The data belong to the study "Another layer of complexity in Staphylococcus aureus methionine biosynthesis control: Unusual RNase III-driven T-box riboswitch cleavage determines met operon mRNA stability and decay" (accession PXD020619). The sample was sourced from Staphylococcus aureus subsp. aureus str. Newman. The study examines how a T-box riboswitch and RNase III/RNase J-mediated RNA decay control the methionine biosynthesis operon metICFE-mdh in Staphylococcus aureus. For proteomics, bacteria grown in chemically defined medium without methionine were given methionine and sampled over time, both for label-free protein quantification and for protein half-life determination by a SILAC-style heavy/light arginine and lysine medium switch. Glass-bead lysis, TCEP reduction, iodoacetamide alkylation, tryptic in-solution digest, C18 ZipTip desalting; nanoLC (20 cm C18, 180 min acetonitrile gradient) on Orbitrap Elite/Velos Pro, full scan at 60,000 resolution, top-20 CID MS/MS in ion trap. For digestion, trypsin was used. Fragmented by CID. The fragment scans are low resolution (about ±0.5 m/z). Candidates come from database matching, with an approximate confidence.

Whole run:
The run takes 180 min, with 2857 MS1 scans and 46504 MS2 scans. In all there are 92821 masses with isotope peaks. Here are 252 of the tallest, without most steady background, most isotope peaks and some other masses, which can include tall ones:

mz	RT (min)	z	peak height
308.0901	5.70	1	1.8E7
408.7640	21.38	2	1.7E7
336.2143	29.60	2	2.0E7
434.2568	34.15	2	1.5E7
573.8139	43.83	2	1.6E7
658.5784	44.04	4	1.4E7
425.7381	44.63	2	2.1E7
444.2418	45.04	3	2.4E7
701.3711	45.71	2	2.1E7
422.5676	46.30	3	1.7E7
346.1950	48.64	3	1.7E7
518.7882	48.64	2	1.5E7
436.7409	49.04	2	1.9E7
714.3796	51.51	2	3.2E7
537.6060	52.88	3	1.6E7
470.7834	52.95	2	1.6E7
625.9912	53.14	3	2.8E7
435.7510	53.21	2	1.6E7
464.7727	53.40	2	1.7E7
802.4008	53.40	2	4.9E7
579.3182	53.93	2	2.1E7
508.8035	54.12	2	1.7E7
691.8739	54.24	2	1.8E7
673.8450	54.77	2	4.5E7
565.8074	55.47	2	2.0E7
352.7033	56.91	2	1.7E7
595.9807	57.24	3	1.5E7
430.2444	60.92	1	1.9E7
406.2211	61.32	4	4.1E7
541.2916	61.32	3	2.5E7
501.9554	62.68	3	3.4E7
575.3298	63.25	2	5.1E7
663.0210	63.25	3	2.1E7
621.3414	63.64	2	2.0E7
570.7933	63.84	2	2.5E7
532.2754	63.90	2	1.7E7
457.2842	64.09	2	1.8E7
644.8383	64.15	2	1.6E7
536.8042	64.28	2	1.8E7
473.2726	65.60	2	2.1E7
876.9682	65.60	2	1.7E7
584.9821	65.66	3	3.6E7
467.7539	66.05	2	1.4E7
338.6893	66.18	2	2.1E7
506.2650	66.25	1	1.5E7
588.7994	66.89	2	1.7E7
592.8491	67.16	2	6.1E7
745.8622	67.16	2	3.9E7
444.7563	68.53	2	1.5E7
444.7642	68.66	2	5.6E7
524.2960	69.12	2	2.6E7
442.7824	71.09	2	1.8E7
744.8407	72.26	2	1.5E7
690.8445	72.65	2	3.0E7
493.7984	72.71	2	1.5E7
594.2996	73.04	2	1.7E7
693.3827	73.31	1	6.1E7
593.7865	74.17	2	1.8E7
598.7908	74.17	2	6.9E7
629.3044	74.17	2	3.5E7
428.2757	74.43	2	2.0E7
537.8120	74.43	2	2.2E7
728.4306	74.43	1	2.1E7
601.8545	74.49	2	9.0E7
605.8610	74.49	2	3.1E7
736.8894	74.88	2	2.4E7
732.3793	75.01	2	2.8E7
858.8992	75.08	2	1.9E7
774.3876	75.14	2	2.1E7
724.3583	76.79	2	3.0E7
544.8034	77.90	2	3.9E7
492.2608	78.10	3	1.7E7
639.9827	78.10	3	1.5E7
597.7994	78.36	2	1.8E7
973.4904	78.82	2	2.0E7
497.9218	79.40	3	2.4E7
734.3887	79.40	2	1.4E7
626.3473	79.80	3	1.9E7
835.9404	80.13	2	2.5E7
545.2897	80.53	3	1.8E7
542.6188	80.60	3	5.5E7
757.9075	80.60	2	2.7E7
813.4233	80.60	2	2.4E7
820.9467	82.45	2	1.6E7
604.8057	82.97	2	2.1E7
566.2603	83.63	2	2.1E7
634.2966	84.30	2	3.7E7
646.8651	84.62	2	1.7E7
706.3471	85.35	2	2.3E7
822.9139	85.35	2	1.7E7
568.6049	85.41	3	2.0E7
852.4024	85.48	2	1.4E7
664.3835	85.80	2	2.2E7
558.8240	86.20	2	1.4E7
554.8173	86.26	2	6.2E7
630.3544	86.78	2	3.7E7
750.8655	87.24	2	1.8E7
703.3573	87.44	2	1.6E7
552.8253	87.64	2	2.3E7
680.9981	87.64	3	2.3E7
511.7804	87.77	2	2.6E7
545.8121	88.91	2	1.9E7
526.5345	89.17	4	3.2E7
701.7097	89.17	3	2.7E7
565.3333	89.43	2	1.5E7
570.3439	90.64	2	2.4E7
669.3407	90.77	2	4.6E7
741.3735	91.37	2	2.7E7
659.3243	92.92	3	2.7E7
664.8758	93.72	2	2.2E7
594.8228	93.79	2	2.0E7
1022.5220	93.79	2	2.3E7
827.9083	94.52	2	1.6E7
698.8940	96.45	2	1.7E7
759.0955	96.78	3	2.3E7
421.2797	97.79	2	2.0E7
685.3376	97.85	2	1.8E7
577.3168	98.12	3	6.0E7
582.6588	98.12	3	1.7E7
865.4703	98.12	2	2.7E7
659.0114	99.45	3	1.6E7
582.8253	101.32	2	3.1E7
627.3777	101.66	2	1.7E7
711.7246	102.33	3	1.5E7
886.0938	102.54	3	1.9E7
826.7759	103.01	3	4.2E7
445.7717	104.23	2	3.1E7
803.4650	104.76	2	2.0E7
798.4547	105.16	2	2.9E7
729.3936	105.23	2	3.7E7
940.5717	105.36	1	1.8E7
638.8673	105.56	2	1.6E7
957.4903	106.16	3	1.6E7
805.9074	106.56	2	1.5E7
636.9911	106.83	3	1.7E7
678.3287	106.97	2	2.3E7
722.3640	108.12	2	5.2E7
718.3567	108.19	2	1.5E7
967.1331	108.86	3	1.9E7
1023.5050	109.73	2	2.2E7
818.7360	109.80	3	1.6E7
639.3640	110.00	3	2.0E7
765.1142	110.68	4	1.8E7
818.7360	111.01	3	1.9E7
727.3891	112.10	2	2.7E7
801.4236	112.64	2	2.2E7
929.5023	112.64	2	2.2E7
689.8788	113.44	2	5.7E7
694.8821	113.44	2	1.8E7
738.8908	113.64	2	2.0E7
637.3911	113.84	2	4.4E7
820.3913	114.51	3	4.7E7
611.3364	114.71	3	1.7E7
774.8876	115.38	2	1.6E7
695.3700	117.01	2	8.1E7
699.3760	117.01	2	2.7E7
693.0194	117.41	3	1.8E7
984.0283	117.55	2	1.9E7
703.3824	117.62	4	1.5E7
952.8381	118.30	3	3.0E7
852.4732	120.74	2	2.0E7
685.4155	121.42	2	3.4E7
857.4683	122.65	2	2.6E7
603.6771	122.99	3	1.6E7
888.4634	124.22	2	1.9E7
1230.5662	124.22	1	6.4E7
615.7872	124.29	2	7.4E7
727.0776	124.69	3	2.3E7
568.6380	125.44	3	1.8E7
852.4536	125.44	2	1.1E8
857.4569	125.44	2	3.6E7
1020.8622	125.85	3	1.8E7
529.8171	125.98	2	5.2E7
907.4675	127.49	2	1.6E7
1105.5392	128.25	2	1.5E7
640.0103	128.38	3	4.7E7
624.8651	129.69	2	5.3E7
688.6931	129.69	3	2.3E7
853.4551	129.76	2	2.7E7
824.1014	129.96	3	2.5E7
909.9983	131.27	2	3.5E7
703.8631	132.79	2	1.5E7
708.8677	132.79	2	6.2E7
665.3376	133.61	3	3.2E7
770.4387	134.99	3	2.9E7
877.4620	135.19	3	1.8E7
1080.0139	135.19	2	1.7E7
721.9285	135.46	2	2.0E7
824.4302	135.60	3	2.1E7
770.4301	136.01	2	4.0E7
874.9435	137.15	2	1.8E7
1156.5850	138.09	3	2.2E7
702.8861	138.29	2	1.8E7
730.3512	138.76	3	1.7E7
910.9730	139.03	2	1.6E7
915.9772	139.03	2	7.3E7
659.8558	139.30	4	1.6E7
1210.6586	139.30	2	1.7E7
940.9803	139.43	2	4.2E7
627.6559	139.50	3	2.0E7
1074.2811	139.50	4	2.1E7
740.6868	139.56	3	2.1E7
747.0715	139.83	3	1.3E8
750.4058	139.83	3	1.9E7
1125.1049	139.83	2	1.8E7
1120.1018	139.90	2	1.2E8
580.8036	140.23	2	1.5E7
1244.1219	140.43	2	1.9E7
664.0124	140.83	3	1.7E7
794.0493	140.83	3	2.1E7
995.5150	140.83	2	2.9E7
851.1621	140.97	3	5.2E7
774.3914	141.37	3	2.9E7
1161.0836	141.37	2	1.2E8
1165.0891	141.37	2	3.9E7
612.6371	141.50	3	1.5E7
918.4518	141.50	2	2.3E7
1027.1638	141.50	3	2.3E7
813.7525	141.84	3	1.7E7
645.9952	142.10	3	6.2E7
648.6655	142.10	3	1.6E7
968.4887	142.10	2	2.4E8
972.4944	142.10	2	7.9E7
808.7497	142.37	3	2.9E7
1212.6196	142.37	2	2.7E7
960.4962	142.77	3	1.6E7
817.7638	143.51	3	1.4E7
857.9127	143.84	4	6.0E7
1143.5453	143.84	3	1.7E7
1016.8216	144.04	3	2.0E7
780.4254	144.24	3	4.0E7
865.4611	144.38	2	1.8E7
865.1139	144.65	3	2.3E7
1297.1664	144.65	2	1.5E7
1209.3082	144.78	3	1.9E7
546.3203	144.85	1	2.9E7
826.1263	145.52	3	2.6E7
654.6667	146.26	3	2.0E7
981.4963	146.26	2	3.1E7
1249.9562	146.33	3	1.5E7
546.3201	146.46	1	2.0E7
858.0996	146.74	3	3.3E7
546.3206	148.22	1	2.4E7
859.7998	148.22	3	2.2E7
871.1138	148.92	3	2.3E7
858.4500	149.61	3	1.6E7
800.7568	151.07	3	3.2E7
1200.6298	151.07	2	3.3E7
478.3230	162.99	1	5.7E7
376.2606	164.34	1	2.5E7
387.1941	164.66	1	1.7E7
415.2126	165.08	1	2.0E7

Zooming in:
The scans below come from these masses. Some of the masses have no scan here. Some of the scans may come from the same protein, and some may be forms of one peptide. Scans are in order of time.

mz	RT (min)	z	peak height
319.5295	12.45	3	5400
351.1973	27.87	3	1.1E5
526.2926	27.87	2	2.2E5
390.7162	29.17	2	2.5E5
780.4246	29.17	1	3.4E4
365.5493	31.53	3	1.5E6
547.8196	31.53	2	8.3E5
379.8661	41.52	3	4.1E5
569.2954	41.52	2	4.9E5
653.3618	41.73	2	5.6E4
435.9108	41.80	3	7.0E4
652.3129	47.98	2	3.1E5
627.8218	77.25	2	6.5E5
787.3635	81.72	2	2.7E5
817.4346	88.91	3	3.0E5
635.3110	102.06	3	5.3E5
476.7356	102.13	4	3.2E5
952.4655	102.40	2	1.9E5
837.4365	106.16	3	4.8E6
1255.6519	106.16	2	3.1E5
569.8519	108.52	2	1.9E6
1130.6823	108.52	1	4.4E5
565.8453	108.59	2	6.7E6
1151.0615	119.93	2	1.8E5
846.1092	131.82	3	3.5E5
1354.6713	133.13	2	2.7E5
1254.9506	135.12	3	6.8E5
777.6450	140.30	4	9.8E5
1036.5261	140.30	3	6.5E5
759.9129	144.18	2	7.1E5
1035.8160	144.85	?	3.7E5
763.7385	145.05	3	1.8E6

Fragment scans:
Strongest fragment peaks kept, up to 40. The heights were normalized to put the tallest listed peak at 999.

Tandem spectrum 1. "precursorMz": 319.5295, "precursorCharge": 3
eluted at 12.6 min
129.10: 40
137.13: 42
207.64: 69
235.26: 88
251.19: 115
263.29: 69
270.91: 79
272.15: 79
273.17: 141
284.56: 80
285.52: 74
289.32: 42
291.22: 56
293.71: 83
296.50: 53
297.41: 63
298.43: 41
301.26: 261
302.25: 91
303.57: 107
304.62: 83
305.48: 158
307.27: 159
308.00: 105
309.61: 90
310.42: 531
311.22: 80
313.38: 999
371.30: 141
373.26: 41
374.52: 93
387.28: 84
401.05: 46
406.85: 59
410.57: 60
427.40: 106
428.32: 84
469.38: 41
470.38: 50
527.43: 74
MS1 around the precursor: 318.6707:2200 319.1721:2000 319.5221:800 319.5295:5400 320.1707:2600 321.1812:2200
Marked peaks: y3 = 371.30 | y4 = 470.38 | y5 = 527.43 | b6^2 = 293.71
Best candidate: K(+8.01)GHVGVVSR(+10.01) (0.98)
Source protein: Succinate--CoA ligase [ADP-forming] subunit alpha (sucD, P66866)

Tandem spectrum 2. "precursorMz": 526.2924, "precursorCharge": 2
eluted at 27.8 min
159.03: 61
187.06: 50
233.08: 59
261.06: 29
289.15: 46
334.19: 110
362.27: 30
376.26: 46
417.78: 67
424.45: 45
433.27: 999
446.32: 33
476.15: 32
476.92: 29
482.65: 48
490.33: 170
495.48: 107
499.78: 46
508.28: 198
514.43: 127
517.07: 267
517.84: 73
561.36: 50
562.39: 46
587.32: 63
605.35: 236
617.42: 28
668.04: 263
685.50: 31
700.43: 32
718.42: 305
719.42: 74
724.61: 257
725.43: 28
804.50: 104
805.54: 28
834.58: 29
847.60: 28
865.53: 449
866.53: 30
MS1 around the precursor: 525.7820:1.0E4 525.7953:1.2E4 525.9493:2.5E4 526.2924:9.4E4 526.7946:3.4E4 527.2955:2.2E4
Marked peaks: y3 = 362.27 | y4 = 490.33 | y5 = 605.35 | y6 = 718.42 | y7 = 865.53 | y7^2 = 433.27 | b2 = 187.06 | b3 = 334.19 | b7 = 804.50 | y5-18 = 587.32 | y6-18 = 700.43 | parent-18^2 = 517.07 | y6+i = 719.42 | b7+i = 805.54 | y7+i = 866.53
Best candidate: SVFIDKNTK (0.99)
Source protein: Succinate--CoA ligase [ADP-forming] subunit alpha (sucD, P66866)

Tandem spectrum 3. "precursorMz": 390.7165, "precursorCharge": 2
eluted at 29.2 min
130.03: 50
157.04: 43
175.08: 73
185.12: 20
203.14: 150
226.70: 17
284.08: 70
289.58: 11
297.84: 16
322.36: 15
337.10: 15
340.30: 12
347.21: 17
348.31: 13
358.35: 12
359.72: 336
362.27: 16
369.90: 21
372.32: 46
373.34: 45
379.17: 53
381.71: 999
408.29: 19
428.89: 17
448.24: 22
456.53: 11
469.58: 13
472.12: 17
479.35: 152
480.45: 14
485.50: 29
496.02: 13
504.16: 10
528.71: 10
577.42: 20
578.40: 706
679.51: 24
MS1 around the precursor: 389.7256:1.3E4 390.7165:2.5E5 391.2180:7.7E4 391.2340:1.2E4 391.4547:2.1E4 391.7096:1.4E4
Marked peaks: y4 = 479.35 | y5 = 578.40 | y6 = 679.51 | b2 = 203.14 | b2-18 = 185.12 | a2 = 175.08 | parent-18^2 = 381.71 | y4+i = 480.45
Best candidate: TTVANFK (0.98)
Source protein: ATP synthase subunit beta (atpD, A6QIU7)

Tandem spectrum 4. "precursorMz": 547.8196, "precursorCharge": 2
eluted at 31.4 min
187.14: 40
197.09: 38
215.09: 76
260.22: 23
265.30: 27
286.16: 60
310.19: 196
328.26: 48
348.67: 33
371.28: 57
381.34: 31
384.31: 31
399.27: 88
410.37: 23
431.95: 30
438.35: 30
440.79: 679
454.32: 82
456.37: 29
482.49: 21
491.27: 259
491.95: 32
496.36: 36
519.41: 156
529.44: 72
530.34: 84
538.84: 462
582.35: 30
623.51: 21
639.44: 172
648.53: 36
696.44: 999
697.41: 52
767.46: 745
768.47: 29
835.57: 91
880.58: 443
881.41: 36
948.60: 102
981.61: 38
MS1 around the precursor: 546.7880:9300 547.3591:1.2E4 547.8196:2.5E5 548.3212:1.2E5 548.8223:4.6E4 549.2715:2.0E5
Marked peaks: y2 = 260.22 | y4 = 454.32 | y5 = 582.35 | y6 = 639.44 | y7 = 696.44 | y7^2 = 348.67 | y8 = 767.46 | y8^2 = 384.31 | y9 = 880.58 | y9^2 = 440.79 | y10 = 981.61 | y10^2 = 491.27 | b2 = 215.09 | b3 = 328.26 | b4 = 399.27 | b5 = 456.37 | b9 = 835.57 | b10 = 948.60 | b2-18 = 197.09 | b3-18 = 310.19 | b4-18 = 381.34 | b5-18 = 438.35 | b6-17 = 496.36 | b7-18 = 623.51 | a2 = 187.14 | a4 = 371.28 | parent-18^2 = 538.84 | y7+i = 697.41 | y8+i = 768.47 | y9+i = 881.41
Best candidate: ITIAGGQGHLK (0.99)
Source protein: Aminotransferase, class V (NWMN_1616, A0A0H3K8Z8)

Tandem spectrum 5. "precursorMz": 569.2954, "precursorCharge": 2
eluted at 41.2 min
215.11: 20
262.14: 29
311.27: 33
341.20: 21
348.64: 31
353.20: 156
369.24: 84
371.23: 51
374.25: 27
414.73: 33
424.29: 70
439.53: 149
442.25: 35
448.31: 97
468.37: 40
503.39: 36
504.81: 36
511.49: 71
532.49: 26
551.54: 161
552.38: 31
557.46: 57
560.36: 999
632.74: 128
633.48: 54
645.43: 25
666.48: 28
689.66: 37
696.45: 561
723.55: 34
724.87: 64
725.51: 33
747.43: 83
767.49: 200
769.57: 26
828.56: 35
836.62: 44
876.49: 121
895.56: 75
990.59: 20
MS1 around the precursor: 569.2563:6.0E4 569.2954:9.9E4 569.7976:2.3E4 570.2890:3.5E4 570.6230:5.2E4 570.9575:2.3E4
Marked peaks: y3 = 369.24 | y4 = 468.37 | y6 = 696.45 | y7 = 767.49 | y8 = 895.56 | y8^2 = 448.31 | y9^2 = 504.81 | b3 = 371.23 | b4 = 442.25 | b7 = 769.57 | y9-18 = 990.59 | b3-18 = 353.20 | b4-18 = 424.29 | parent-18^2 = 560.36
Best candidate: EIQAPMVGHR (0.99)
Source protein: Aminotransferase, class V (NWMN_1616, A0A0H3K8Z8)

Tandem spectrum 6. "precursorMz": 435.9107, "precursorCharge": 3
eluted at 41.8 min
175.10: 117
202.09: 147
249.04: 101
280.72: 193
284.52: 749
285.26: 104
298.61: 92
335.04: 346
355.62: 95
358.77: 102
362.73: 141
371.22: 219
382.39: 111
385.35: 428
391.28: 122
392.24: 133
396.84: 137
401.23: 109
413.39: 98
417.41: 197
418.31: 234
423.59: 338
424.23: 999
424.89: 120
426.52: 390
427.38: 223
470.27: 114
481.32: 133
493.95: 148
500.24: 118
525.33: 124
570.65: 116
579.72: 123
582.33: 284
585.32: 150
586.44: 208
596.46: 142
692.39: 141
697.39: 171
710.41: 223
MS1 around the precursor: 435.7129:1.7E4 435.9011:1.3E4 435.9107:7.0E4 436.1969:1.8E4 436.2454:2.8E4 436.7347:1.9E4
Marked peaks: y3 = 481.32 | y4 = 582.33 | y5 = 710.41 | y6^2 = 391.28 | b4 = 525.33 | b5 = 596.46 | b6^2 = 362.73 | b7^2 = 413.39
Best candidate: FK(+8.01)QIAQTYYK(+8.01) (0.99)
Source protein: Aminotransferase, class V (NWMN_1616, A0A0H3K8Z8)

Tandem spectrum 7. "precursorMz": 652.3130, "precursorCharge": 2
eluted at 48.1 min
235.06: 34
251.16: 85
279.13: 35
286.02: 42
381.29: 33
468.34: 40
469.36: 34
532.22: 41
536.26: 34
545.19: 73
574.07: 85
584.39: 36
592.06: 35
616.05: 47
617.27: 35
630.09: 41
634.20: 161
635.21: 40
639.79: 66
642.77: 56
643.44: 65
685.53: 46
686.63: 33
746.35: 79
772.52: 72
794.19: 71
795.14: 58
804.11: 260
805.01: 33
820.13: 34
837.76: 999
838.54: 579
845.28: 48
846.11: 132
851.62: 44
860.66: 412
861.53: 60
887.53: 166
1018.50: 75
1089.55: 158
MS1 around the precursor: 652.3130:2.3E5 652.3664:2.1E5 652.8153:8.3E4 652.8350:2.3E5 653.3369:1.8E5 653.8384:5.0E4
Marked peaks: y5 = 584.39 | y6 = 685.53 | y7 = 772.52 | y8 = 887.53 | y9 = 1018.50 | y10 = 1089.55 | b5 = 532.22 | parent-18^2 = 643.44
Best candidate: TIAMDSTDGVQR(+10.01) (0.90)
Source protein: ATP synthase subunit beta (atpD, A6QIU7)

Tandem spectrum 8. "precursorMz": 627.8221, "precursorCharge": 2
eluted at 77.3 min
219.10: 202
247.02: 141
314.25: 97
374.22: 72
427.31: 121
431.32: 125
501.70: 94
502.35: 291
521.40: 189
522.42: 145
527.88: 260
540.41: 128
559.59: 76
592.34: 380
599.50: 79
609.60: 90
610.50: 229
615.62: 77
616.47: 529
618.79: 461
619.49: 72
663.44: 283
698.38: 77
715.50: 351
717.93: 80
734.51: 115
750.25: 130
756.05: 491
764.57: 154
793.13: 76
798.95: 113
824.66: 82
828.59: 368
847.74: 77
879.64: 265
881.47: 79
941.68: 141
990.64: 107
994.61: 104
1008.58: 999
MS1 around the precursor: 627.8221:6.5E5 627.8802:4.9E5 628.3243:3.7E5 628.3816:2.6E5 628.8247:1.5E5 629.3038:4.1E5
Marked peaks: y3 = 374.22 | y4 = 521.40 | y7 = 764.57 | y8 = 879.64 | y9 = 1008.58 | b2 = 247.02 | b7 = 734.51 | b8 = 881.47 | b9 = 994.61 | y9-18 = 990.64 | a2 = 219.10 | y5 or b5 = 592.34 | y6 or b6 = 663.44 | parent-18^2 = 618.79
Best candidate: FVEDTAAFINK (0.99)
Source protein: Hydrolase (NWMN_0584, A0A0H3K7C3)

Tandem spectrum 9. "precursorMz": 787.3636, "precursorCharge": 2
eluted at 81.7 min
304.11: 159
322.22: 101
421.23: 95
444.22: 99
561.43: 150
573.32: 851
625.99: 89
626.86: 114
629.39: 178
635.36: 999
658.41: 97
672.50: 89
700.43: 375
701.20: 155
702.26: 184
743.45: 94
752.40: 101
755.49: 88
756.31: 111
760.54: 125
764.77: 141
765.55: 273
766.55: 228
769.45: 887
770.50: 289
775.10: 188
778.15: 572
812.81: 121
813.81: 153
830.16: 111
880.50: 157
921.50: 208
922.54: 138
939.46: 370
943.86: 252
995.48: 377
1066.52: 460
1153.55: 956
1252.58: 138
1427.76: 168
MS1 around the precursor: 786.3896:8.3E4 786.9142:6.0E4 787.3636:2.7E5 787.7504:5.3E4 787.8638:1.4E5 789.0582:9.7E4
Marked peaks: y5 = 635.36 | y7 = 880.50 | y8 = 995.48 | y9 = 1066.52 | y10 = 1153.55 | y11 = 1252.58 | y11^2 = 626.86 | y12^2 = 700.43 | b3 = 322.22 | b4 = 421.23 | b9 = 939.46 | b13 = 1427.76 | b3-18 = 304.11 | b6-18 = 561.43 | b9-18 = 921.50 | parent-18^2 = 778.15 | b9-18+i = 922.54
Best candidate: SSFVSADNMPEYVK (0.99)
Source protein: Monofunctional glycosyltransferase (mgt, A6QI56)

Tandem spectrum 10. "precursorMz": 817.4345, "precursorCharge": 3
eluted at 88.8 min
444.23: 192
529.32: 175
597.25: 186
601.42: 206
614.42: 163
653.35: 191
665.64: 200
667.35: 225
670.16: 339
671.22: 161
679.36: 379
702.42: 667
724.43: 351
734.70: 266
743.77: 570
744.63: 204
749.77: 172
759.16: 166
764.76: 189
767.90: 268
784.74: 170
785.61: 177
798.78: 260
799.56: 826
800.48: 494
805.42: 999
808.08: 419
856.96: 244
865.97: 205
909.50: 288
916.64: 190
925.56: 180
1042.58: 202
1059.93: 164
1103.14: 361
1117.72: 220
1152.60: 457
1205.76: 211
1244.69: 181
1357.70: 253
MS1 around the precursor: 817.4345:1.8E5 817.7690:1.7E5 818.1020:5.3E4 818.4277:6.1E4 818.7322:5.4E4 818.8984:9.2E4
Marked peaks: y5 = 601.42 | y6 = 702.42 | y8 = 916.64 | y11 = 1117.72 | y17^2 = 909.50 | y20^2 = 1059.93 | b11 = 1205.76 | b12^2 = 667.35 | b14^2 = 724.43 | b15^2 = 767.90 | b18^2 = 925.56 | b21^2 = 1103.14 | b22^2 = 1152.60 | y10-18 = 1042.58 | y12-18^2 = 614.42 | b15-18^2 = 759.16 | y16^2 or b17-18^2 = 865.97
Best candidate: ALFSTISDRDVQGGSTITQQVVK (0.99)
Source protein: Monofunctional glycosyltransferase (mgt, A6QI56)

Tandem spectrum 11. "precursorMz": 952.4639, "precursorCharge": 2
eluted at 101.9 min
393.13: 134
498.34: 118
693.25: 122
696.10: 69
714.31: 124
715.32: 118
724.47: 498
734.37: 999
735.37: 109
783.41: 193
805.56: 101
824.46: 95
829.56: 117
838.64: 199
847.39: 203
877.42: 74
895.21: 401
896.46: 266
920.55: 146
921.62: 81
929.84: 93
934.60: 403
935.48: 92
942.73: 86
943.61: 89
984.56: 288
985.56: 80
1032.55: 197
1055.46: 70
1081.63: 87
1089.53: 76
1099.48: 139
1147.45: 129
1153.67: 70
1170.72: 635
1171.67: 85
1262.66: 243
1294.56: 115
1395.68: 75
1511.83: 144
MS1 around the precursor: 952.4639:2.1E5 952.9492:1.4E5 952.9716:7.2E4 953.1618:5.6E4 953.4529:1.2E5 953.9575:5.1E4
Marked peaks: y3 = 393.13 | y6 = 734.37 | y7 = 847.39 | y8 = 984.56 | y9 = 1099.48 | y10 = 1262.66 | y11^2 = 696.10 | y12^2 = 724.47 | y14^2 = 838.64 | y15^2 = 895.21 | b7 = 805.56 | b8 = 920.55 | b10 = 1170.72 | b13 = 1511.83 | y9-18 = 1081.63 | b10-17 = 1153.67 | y7-18 or y14-18^2 = 829.56 | parent-18^2 = 943.61 | y6+i = 735.37 | b8+i = 921.62 | y8+i = 985.56 | b10+i = 1171.67
Best candidate: DILDGKYDHIPEDAFR (0.99)
Source protein: ATP synthase subunit beta (atpD, A6QIU7)

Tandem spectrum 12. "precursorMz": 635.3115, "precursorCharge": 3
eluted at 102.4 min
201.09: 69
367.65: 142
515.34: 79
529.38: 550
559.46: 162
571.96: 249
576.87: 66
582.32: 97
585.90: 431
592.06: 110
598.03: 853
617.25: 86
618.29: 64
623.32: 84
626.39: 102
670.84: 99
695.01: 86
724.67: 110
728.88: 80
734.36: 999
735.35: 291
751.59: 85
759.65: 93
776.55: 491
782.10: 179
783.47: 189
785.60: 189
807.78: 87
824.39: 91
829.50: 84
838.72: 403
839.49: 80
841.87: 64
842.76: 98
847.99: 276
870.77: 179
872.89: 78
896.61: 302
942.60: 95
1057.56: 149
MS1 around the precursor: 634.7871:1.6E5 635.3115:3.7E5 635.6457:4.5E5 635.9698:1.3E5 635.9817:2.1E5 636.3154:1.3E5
The same neutral mass as scan 11, in a different charge state. Recurring here: that scan's y6, y12^2 and y14^2.
Marked peaks: y6 = 734.36 | y12^2 = 724.67 | y13^2 = 782.10 | y14^2 = 838.72 | y14^3 = 559.46 | b9 = 1057.56 | b9^2 = 529.38 | b10^2 = 585.90 | b10-18^2 = 576.87 | a2 = 201.09 | y6^2 or y9^3 = 367.65 | y7-18 or y14-18^2 = 829.50 | y6+i = 735.35
Best candidate: DILDGKYDHIPEDAFR (0.90)
Source protein: ATP synthase subunit beta (atpD, A6QIU7)

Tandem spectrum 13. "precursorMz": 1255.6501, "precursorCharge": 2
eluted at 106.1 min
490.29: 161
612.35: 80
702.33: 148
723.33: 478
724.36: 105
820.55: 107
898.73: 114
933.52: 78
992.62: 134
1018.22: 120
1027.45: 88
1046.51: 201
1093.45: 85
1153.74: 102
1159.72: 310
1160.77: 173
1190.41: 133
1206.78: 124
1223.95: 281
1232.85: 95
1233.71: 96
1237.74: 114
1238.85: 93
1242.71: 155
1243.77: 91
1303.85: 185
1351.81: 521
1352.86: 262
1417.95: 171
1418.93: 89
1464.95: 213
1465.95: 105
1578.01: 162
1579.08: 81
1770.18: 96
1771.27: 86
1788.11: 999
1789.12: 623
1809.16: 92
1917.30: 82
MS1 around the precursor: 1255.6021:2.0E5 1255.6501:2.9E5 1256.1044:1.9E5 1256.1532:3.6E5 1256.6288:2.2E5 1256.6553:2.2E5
Marked peaks: y4 = 490.29 | y6 = 702.33 | y8 = 898.73 | y11 = 1153.74 | y13 = 1351.81 | y14 = 1464.95 | y15 = 1578.01 | y17 = 1788.11 | y19^2 = 1027.45 | y21^2 = 1190.41 | b5 = 723.33 | b6 = 820.55 | b7 = 933.52 | b8 = 1046.51 | b9 = 1159.72 | b16 = 1809.16 | y12-17 = 1233.71 | y17-18 = 1770.18 | y19-18^2 = 1018.22 | b10-18 = 1242.71 | a10 or y12-18 = 1232.85 | b5+i = 724.36 | b9+i = 1160.77 | y13+i = 1352.86 | y14+i = 1465.95 | y15+i = 1579.08 | y17-18+i = 1771.27 | y17+i = 1789.12
Best candidate: MYYHQPLLLTPGPTPVPDAIMR (0.99)
Source protein: Aminotransferase, class V (NWMN_1616, A0A0H3K8Z8)

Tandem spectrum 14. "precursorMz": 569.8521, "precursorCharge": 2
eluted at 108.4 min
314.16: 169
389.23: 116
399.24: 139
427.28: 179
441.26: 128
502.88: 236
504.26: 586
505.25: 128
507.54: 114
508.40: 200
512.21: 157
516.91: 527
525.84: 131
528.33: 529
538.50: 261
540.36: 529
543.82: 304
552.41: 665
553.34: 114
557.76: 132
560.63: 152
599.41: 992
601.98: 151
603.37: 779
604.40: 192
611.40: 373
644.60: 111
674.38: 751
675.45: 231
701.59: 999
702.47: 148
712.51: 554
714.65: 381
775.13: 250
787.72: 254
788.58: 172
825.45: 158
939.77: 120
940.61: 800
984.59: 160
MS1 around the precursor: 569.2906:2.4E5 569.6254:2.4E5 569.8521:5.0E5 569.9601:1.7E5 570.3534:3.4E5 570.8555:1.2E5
Marked peaks: y4 = 528.33 | y5 = 599.41 | y6 = 712.51 | y7 = 825.45 | y8 = 940.61 | b3 = 314.16 | b4 = 427.28 | b5 = 540.36 | b6 = 611.40 | b9 = 984.59 | a4 = 399.24
Best candidate: VVDLLAPYIK(+8.01) (0.99)
Source protein: ATP synthase subunit beta (atpD, A6QIU7)

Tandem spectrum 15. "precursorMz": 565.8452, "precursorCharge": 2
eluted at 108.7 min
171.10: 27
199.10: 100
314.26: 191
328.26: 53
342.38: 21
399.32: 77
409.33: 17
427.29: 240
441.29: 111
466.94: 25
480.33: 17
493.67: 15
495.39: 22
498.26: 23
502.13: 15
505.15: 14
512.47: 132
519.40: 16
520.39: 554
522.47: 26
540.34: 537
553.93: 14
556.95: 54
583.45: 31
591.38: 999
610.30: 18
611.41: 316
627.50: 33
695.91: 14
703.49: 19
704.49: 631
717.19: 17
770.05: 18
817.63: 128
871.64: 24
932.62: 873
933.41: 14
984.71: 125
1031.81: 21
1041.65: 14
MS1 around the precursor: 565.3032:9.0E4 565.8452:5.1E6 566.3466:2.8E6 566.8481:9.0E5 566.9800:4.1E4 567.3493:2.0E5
Compared with scan 14, this peptide measures about 8.01 Da lighter. The peaks in common include that scan's b3, b4, b5, b6 and b9. Moved by the same mass: that scan's y4 to 520.39, y5 to 591.38, y6 to 704.49, y7 to 817.63, y8 to 932.62.
Marked peaks: y4 = 520.39 | y5 = 591.38 | y6 = 704.49 | y7 = 817.63 | y8 = 932.62 | y8^2 = 466.94 | y9 = 1031.81 | b2 = 199.10 | b3 = 314.26 | b4 = 427.29 | b5 = 540.34 | b6 = 611.41 | b8 = 871.64 | b9 = 984.71 | b4-18 = 409.33 | b5-18 = 522.47 | a2 = 171.10 | a4 = 399.32 | a5 = 512.47 | a6 = 583.45 | parent-18^2 = 556.95
Best candidate: VVDLLAPYIK (0.99)
Source protein: ATP synthase subunit beta (atpD, A6QIU7)

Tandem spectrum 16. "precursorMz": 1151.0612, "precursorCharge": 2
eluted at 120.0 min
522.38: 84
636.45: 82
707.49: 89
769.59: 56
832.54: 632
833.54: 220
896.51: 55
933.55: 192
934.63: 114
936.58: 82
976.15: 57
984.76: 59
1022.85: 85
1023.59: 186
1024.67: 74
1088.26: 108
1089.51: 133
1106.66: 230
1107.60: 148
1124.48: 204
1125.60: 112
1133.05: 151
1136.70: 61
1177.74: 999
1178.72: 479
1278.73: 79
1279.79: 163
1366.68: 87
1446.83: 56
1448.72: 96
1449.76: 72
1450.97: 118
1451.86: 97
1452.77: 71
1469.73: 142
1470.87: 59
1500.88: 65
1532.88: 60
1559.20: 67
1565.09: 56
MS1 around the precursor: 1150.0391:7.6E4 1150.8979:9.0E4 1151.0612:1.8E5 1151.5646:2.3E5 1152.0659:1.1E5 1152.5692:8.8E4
Marked peaks: y4 = 522.38 | y7 = 832.54 | y8 = 933.55 | y10 = 1177.74 | y11 = 1278.73 | y18^2 = 984.76 | b5 = 636.45 | b6 = 707.49 | b8 = 936.58 | b9 = 1023.59 | b10 = 1124.48 | b13 = 1469.73 | b10-18 = 1106.66 | y7+i = 833.54 | y8+i = 934.63 | b9+i = 1024.67 | b10+i = 1125.60 | y10+i = 1178.72 | b13+i = 1470.87
Best candidate: (+57.02)-YISSQADNSTPFTPNVSLFR (0.40)
Source protein: Aminotransferase, class V (NWMN_1616, A0A0H3K8Z8), if the peptide is right

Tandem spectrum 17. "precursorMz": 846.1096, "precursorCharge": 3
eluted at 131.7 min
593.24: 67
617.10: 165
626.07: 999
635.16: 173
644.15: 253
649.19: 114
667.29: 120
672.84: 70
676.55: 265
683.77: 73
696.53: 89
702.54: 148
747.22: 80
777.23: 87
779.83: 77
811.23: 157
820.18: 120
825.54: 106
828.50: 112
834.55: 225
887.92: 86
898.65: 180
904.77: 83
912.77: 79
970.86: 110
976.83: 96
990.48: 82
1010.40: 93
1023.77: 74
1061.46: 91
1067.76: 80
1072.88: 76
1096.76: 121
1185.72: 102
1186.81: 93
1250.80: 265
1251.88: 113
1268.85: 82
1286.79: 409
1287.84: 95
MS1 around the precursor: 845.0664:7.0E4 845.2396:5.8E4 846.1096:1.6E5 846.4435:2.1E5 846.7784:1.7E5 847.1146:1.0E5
Marked peaks: y6 = 702.54 | y8 = 898.65 | y10 = 1096.76 | y12 = 1250.80 | y12^2 = 626.07 | y13^2 = 676.55 | b9 = 1185.72 | b10 = 1286.79 | b10^2 = 644.15 | b14^2 = 820.18 | y12-18^2 = 617.10 | b6-18 = 828.50 | b10-18 = 1268.85 | b14-18^2 = 811.23 | b9+i = 1186.81 | y12+i = 1251.88 | b10+i = 1287.84
Best candidate: (+26.02)-MYYHQPLLLTPGPTPVPDAIMR (0.25)
Source protein: Aminotransferase, class V (NWMN_1616, A0A0H3K8Z8), if the peptide is right

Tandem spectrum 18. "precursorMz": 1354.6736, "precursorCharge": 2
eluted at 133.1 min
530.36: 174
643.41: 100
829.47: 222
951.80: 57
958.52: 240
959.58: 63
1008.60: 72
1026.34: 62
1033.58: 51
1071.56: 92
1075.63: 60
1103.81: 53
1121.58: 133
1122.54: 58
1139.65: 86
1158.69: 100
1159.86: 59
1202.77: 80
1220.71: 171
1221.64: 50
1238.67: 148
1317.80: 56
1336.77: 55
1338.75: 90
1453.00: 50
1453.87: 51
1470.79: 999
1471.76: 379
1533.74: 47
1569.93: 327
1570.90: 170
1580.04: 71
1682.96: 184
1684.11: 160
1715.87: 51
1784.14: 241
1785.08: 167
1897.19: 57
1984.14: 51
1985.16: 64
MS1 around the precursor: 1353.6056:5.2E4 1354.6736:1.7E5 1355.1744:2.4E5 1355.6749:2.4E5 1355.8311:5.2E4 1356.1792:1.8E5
Marked peaks: y4 = 530.36 | y5 = 643.41 | y7 = 829.47 | y8 = 958.52 | y9 = 1071.56 | y10 = 1158.69 | y13 = 1470.79 | y14 = 1569.93 | y15 = 1682.96 | y16 = 1784.14 | y17 = 1897.19 | y18 = 1984.14 | b10 = 1139.65 | b11 = 1238.67 | y12-18 = 1338.75 | y13-17 = 1453.87 | b9-18 = 1008.60 | b10-18 = 1121.58 | b11-18 = 1220.71 | b14-17 = 1533.74 | y8+i = 959.58 | b10-18+i = 1122.54 | y10+i = 1159.86 | y13+i = 1471.76 | y14+i = 1570.90 | y15+i = 1684.11 | y16+i = 1785.08 | y18+i = 1985.16
Best candidate: YPEFTSSLTLVNPTSIEGELPEER (0.98)
Source protein: Hydrolase (NWMN_0584, A0A0H3K7C3)

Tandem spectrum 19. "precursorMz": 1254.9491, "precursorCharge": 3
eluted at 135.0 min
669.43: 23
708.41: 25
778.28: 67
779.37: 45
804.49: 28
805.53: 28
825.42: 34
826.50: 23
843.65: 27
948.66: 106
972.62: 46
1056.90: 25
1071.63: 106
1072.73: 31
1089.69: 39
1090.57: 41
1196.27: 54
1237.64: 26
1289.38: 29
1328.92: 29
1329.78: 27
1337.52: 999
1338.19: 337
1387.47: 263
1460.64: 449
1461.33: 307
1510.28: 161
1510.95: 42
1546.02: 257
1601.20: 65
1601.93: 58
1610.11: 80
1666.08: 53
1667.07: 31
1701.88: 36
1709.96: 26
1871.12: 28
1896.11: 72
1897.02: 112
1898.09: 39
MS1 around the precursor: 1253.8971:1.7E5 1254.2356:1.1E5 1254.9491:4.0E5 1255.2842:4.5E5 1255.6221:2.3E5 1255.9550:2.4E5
Marked peaks: y7 = 805.53 | y18 = 1897.02 | y20^2 = 1056.90 | y22^2 = 1196.27 | y24^2 = 1289.38 | y25^2 = 1337.52 | y26^2 = 1387.47 | y27^2 = 1460.64 | y28^2 = 1510.28 | y29^2 = 1546.02 | y30^2 = 1610.11 | y32^2 = 1709.96 | b9 = 843.65 | b11 = 1089.69 | b9-18 = 825.42 | b10-18 = 972.62 | b11-18 = 1071.63 | y18^2 or b28^3 = 948.66 | b11-18+i = 1072.73 | y18+i = 1898.09
Best candidate: GSVTSIQAVFVPADDYTDPAPATAFAHLDATTN(+0.98)LER (0.65)
Source protein: ATP synthase subunit beta (atpD, A6QIU7), if the peptide is right

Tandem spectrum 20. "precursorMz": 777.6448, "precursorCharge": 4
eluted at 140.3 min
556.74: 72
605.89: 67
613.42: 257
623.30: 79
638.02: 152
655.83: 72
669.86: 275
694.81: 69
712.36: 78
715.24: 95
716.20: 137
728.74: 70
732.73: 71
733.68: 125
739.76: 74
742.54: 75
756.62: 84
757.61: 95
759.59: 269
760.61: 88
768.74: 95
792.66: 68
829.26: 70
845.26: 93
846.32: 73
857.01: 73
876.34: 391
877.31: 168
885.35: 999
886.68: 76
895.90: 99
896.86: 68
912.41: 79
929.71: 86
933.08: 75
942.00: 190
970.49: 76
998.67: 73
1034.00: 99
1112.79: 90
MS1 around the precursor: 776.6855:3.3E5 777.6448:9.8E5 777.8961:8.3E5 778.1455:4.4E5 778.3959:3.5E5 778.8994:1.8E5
Marked peaks: y14^2 = 857.01 | y15^2 = 885.35 | y16^2 = 942.00 | y17^2 = 998.67 | y18^2 = 1034.00 | b9 = 1112.79 | y15-18^2 or y7-17 = 876.34
Best candidate: YR(+10.01)ELQDIIAILGMDELSDEDK(+8.01)QTVER(+10.01) (0.90)
Source protein: ATP synthase subunit beta (atpD, A6QIU7)

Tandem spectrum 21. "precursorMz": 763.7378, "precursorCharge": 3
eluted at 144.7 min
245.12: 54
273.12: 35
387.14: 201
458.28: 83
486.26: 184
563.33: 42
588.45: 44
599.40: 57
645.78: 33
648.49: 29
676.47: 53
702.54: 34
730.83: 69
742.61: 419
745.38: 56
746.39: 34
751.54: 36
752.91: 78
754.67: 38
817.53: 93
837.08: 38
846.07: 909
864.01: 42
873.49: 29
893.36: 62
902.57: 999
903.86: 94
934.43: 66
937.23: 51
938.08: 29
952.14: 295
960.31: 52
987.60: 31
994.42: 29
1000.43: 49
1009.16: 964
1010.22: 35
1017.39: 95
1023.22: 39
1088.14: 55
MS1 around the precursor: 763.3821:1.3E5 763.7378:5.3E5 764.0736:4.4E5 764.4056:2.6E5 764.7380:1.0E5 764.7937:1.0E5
Marked peaks: y5 = 563.33 | y6 = 676.47 | y8 = 934.43 | y10^2 = 588.45 | y11^2 = 645.78 | y12^2 = 702.54 | y13^2 = 752.91 | y14^2 = 817.53 | y15^2 = 846.07 | y16^2 = 902.57 | y17^2 = 952.14 | y18^2 = 1009.16 | b2 = 273.12 | b3 = 387.14 | b4 = 486.26 | b5 = 599.40 | b13^2 = 742.61 | b15^2 = 864.01 | a2 = 245.12 | a4 or y4-18 = 458.28
Best candidate: (+26.02)-VFNVLGETIDLKEEISDSVR (0.85)
Source protein: ATP synthase subunit beta (atpD, A6QIU7)

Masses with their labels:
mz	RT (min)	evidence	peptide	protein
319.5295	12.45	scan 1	K(+8.01)GHVGVVSR(+10.01)	sucD
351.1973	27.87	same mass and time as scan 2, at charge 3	SVFIDKNTK	sucD
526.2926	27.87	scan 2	SVFIDKNTK	sucD
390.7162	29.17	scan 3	TTVANFK	atpD
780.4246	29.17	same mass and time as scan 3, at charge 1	TTVANFK	atpD
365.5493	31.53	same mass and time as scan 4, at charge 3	ITIAGGQGHLK	Aminotransferase, class V (A0A0H3K8Z8)
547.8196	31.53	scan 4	ITIAGGQGHLK	Aminotransferase, class V (A0A0H3K8Z8)
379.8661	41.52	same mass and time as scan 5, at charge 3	EIQAPMVGHR	Aminotransferase, class V (A0A0H3K8Z8)
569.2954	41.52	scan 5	EIQAPMVGHR	Aminotransferase, class V (A0A0H3K8Z8)
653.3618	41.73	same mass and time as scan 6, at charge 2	FK(+8.01)QIAQTYYK(+8.01)	Aminotransferase, class V (A0A0H3K8Z8)
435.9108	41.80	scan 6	FK(+8.01)QIAQTYYK(+8.01)	Aminotransferase, class V (A0A0H3K8Z8)
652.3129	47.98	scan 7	TIAMDSTDGVQR(+10.01)	atpD
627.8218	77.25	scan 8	FVEDTAAFINK	Hydrolase (A0A0H3K7C3)
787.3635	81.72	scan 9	SSFVSADNMPEYVK	mgt
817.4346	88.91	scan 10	ALFSTISDRDVQGGSTITQQVVK	mgt
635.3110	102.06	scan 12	DILDGKYDHIPEDAFR	atpD
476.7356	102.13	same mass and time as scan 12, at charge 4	DILDGKYDHIPEDAFR	atpD
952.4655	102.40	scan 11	DILDGKYDHIPEDAFR	atpD
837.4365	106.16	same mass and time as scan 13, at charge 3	MYYHQPLLLTPGPTPVPDAIMR	Aminotransferase, class V (A0A0H3K8Z8)
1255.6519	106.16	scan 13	MYYHQPLLLTPGPTPVPDAIMR	Aminotransferase, class V (A0A0H3K8Z8)
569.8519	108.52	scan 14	VVDLLAPYIK(+8.01)	atpD
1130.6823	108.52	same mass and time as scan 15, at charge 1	VVDLLAPYIK	atpD
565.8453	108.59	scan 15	VVDLLAPYIK	atpD
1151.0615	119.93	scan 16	(+57.02)-YISSQADNSTPFTPNVSLFR (only a guess)	Aminotransferase, class V (A0A0H3K8Z8), if the peptide is right
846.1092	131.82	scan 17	(+26.02)-MYYHQPLLLTPGPTPVPDAIMR (only a guess)	Aminotransferase, class V (A0A0H3K8Z8), if the peptide is right
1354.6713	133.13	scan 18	YPEFTSSLTLVNPTSIEGELPEER	Hydrolase (A0A0H3K7C3)
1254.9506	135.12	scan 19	GSVTSIQAVFVPADDYTDPAPATAFAHLDATTN(+0.98)LER (uncertain)	atpD, if the peptide is right
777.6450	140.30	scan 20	YR(+10.01)ELQDIIAILGMDELSDEDK(+8.01)QTVER(+10.01)	atpD
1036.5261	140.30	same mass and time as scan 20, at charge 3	YR(+10.01)ELQDIIAILGMDELSDEDK(+8.01)QTVER(+10.01)	atpD
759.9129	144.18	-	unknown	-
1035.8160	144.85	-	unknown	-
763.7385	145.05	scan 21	(+26.02)-VFNVLGETIDLKEEISDSVR	atpD

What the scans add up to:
- Scans 1 and 2: 2 peptides of Succinate--CoA ligase [ADP-forming] subunit alpha (sucD, P66866). These scans cover residues 2-10 and 145-153 of its 302 residues.
- Scans 3, 7, 11, 12, 14, 15, 20 and 21: 6 peptides of ATP synthase subunit beta (atpD, A6QIU7). These scans cover residues 58-69, 92-111, 138-147, 374-399 and 429-451 of its 470 residues. Scan 19 may belong here too.
- Scans 4, 5, 6 and 13: 4 peptides of Aminotransferase, class V (NWMN_1616, A0A0H3K8Z8). These scans cover residues 1-32, 94-103 and 324-334 of its 386 residues. Scans 16 and 17 may belong here too.
- Scans 8 and 18: 2 peptides of Hydrolase (NWMN_0584, A0A0H3K7C3). These scans cover residues 106-129 and 249-259 of its 266 residues.
- Scans 9 and 10: 2 peptides of Monofunctional glycosyltransferase (mgt, A6QI56). These scans cover residues 80-93 and 118-140 of its 269 residues.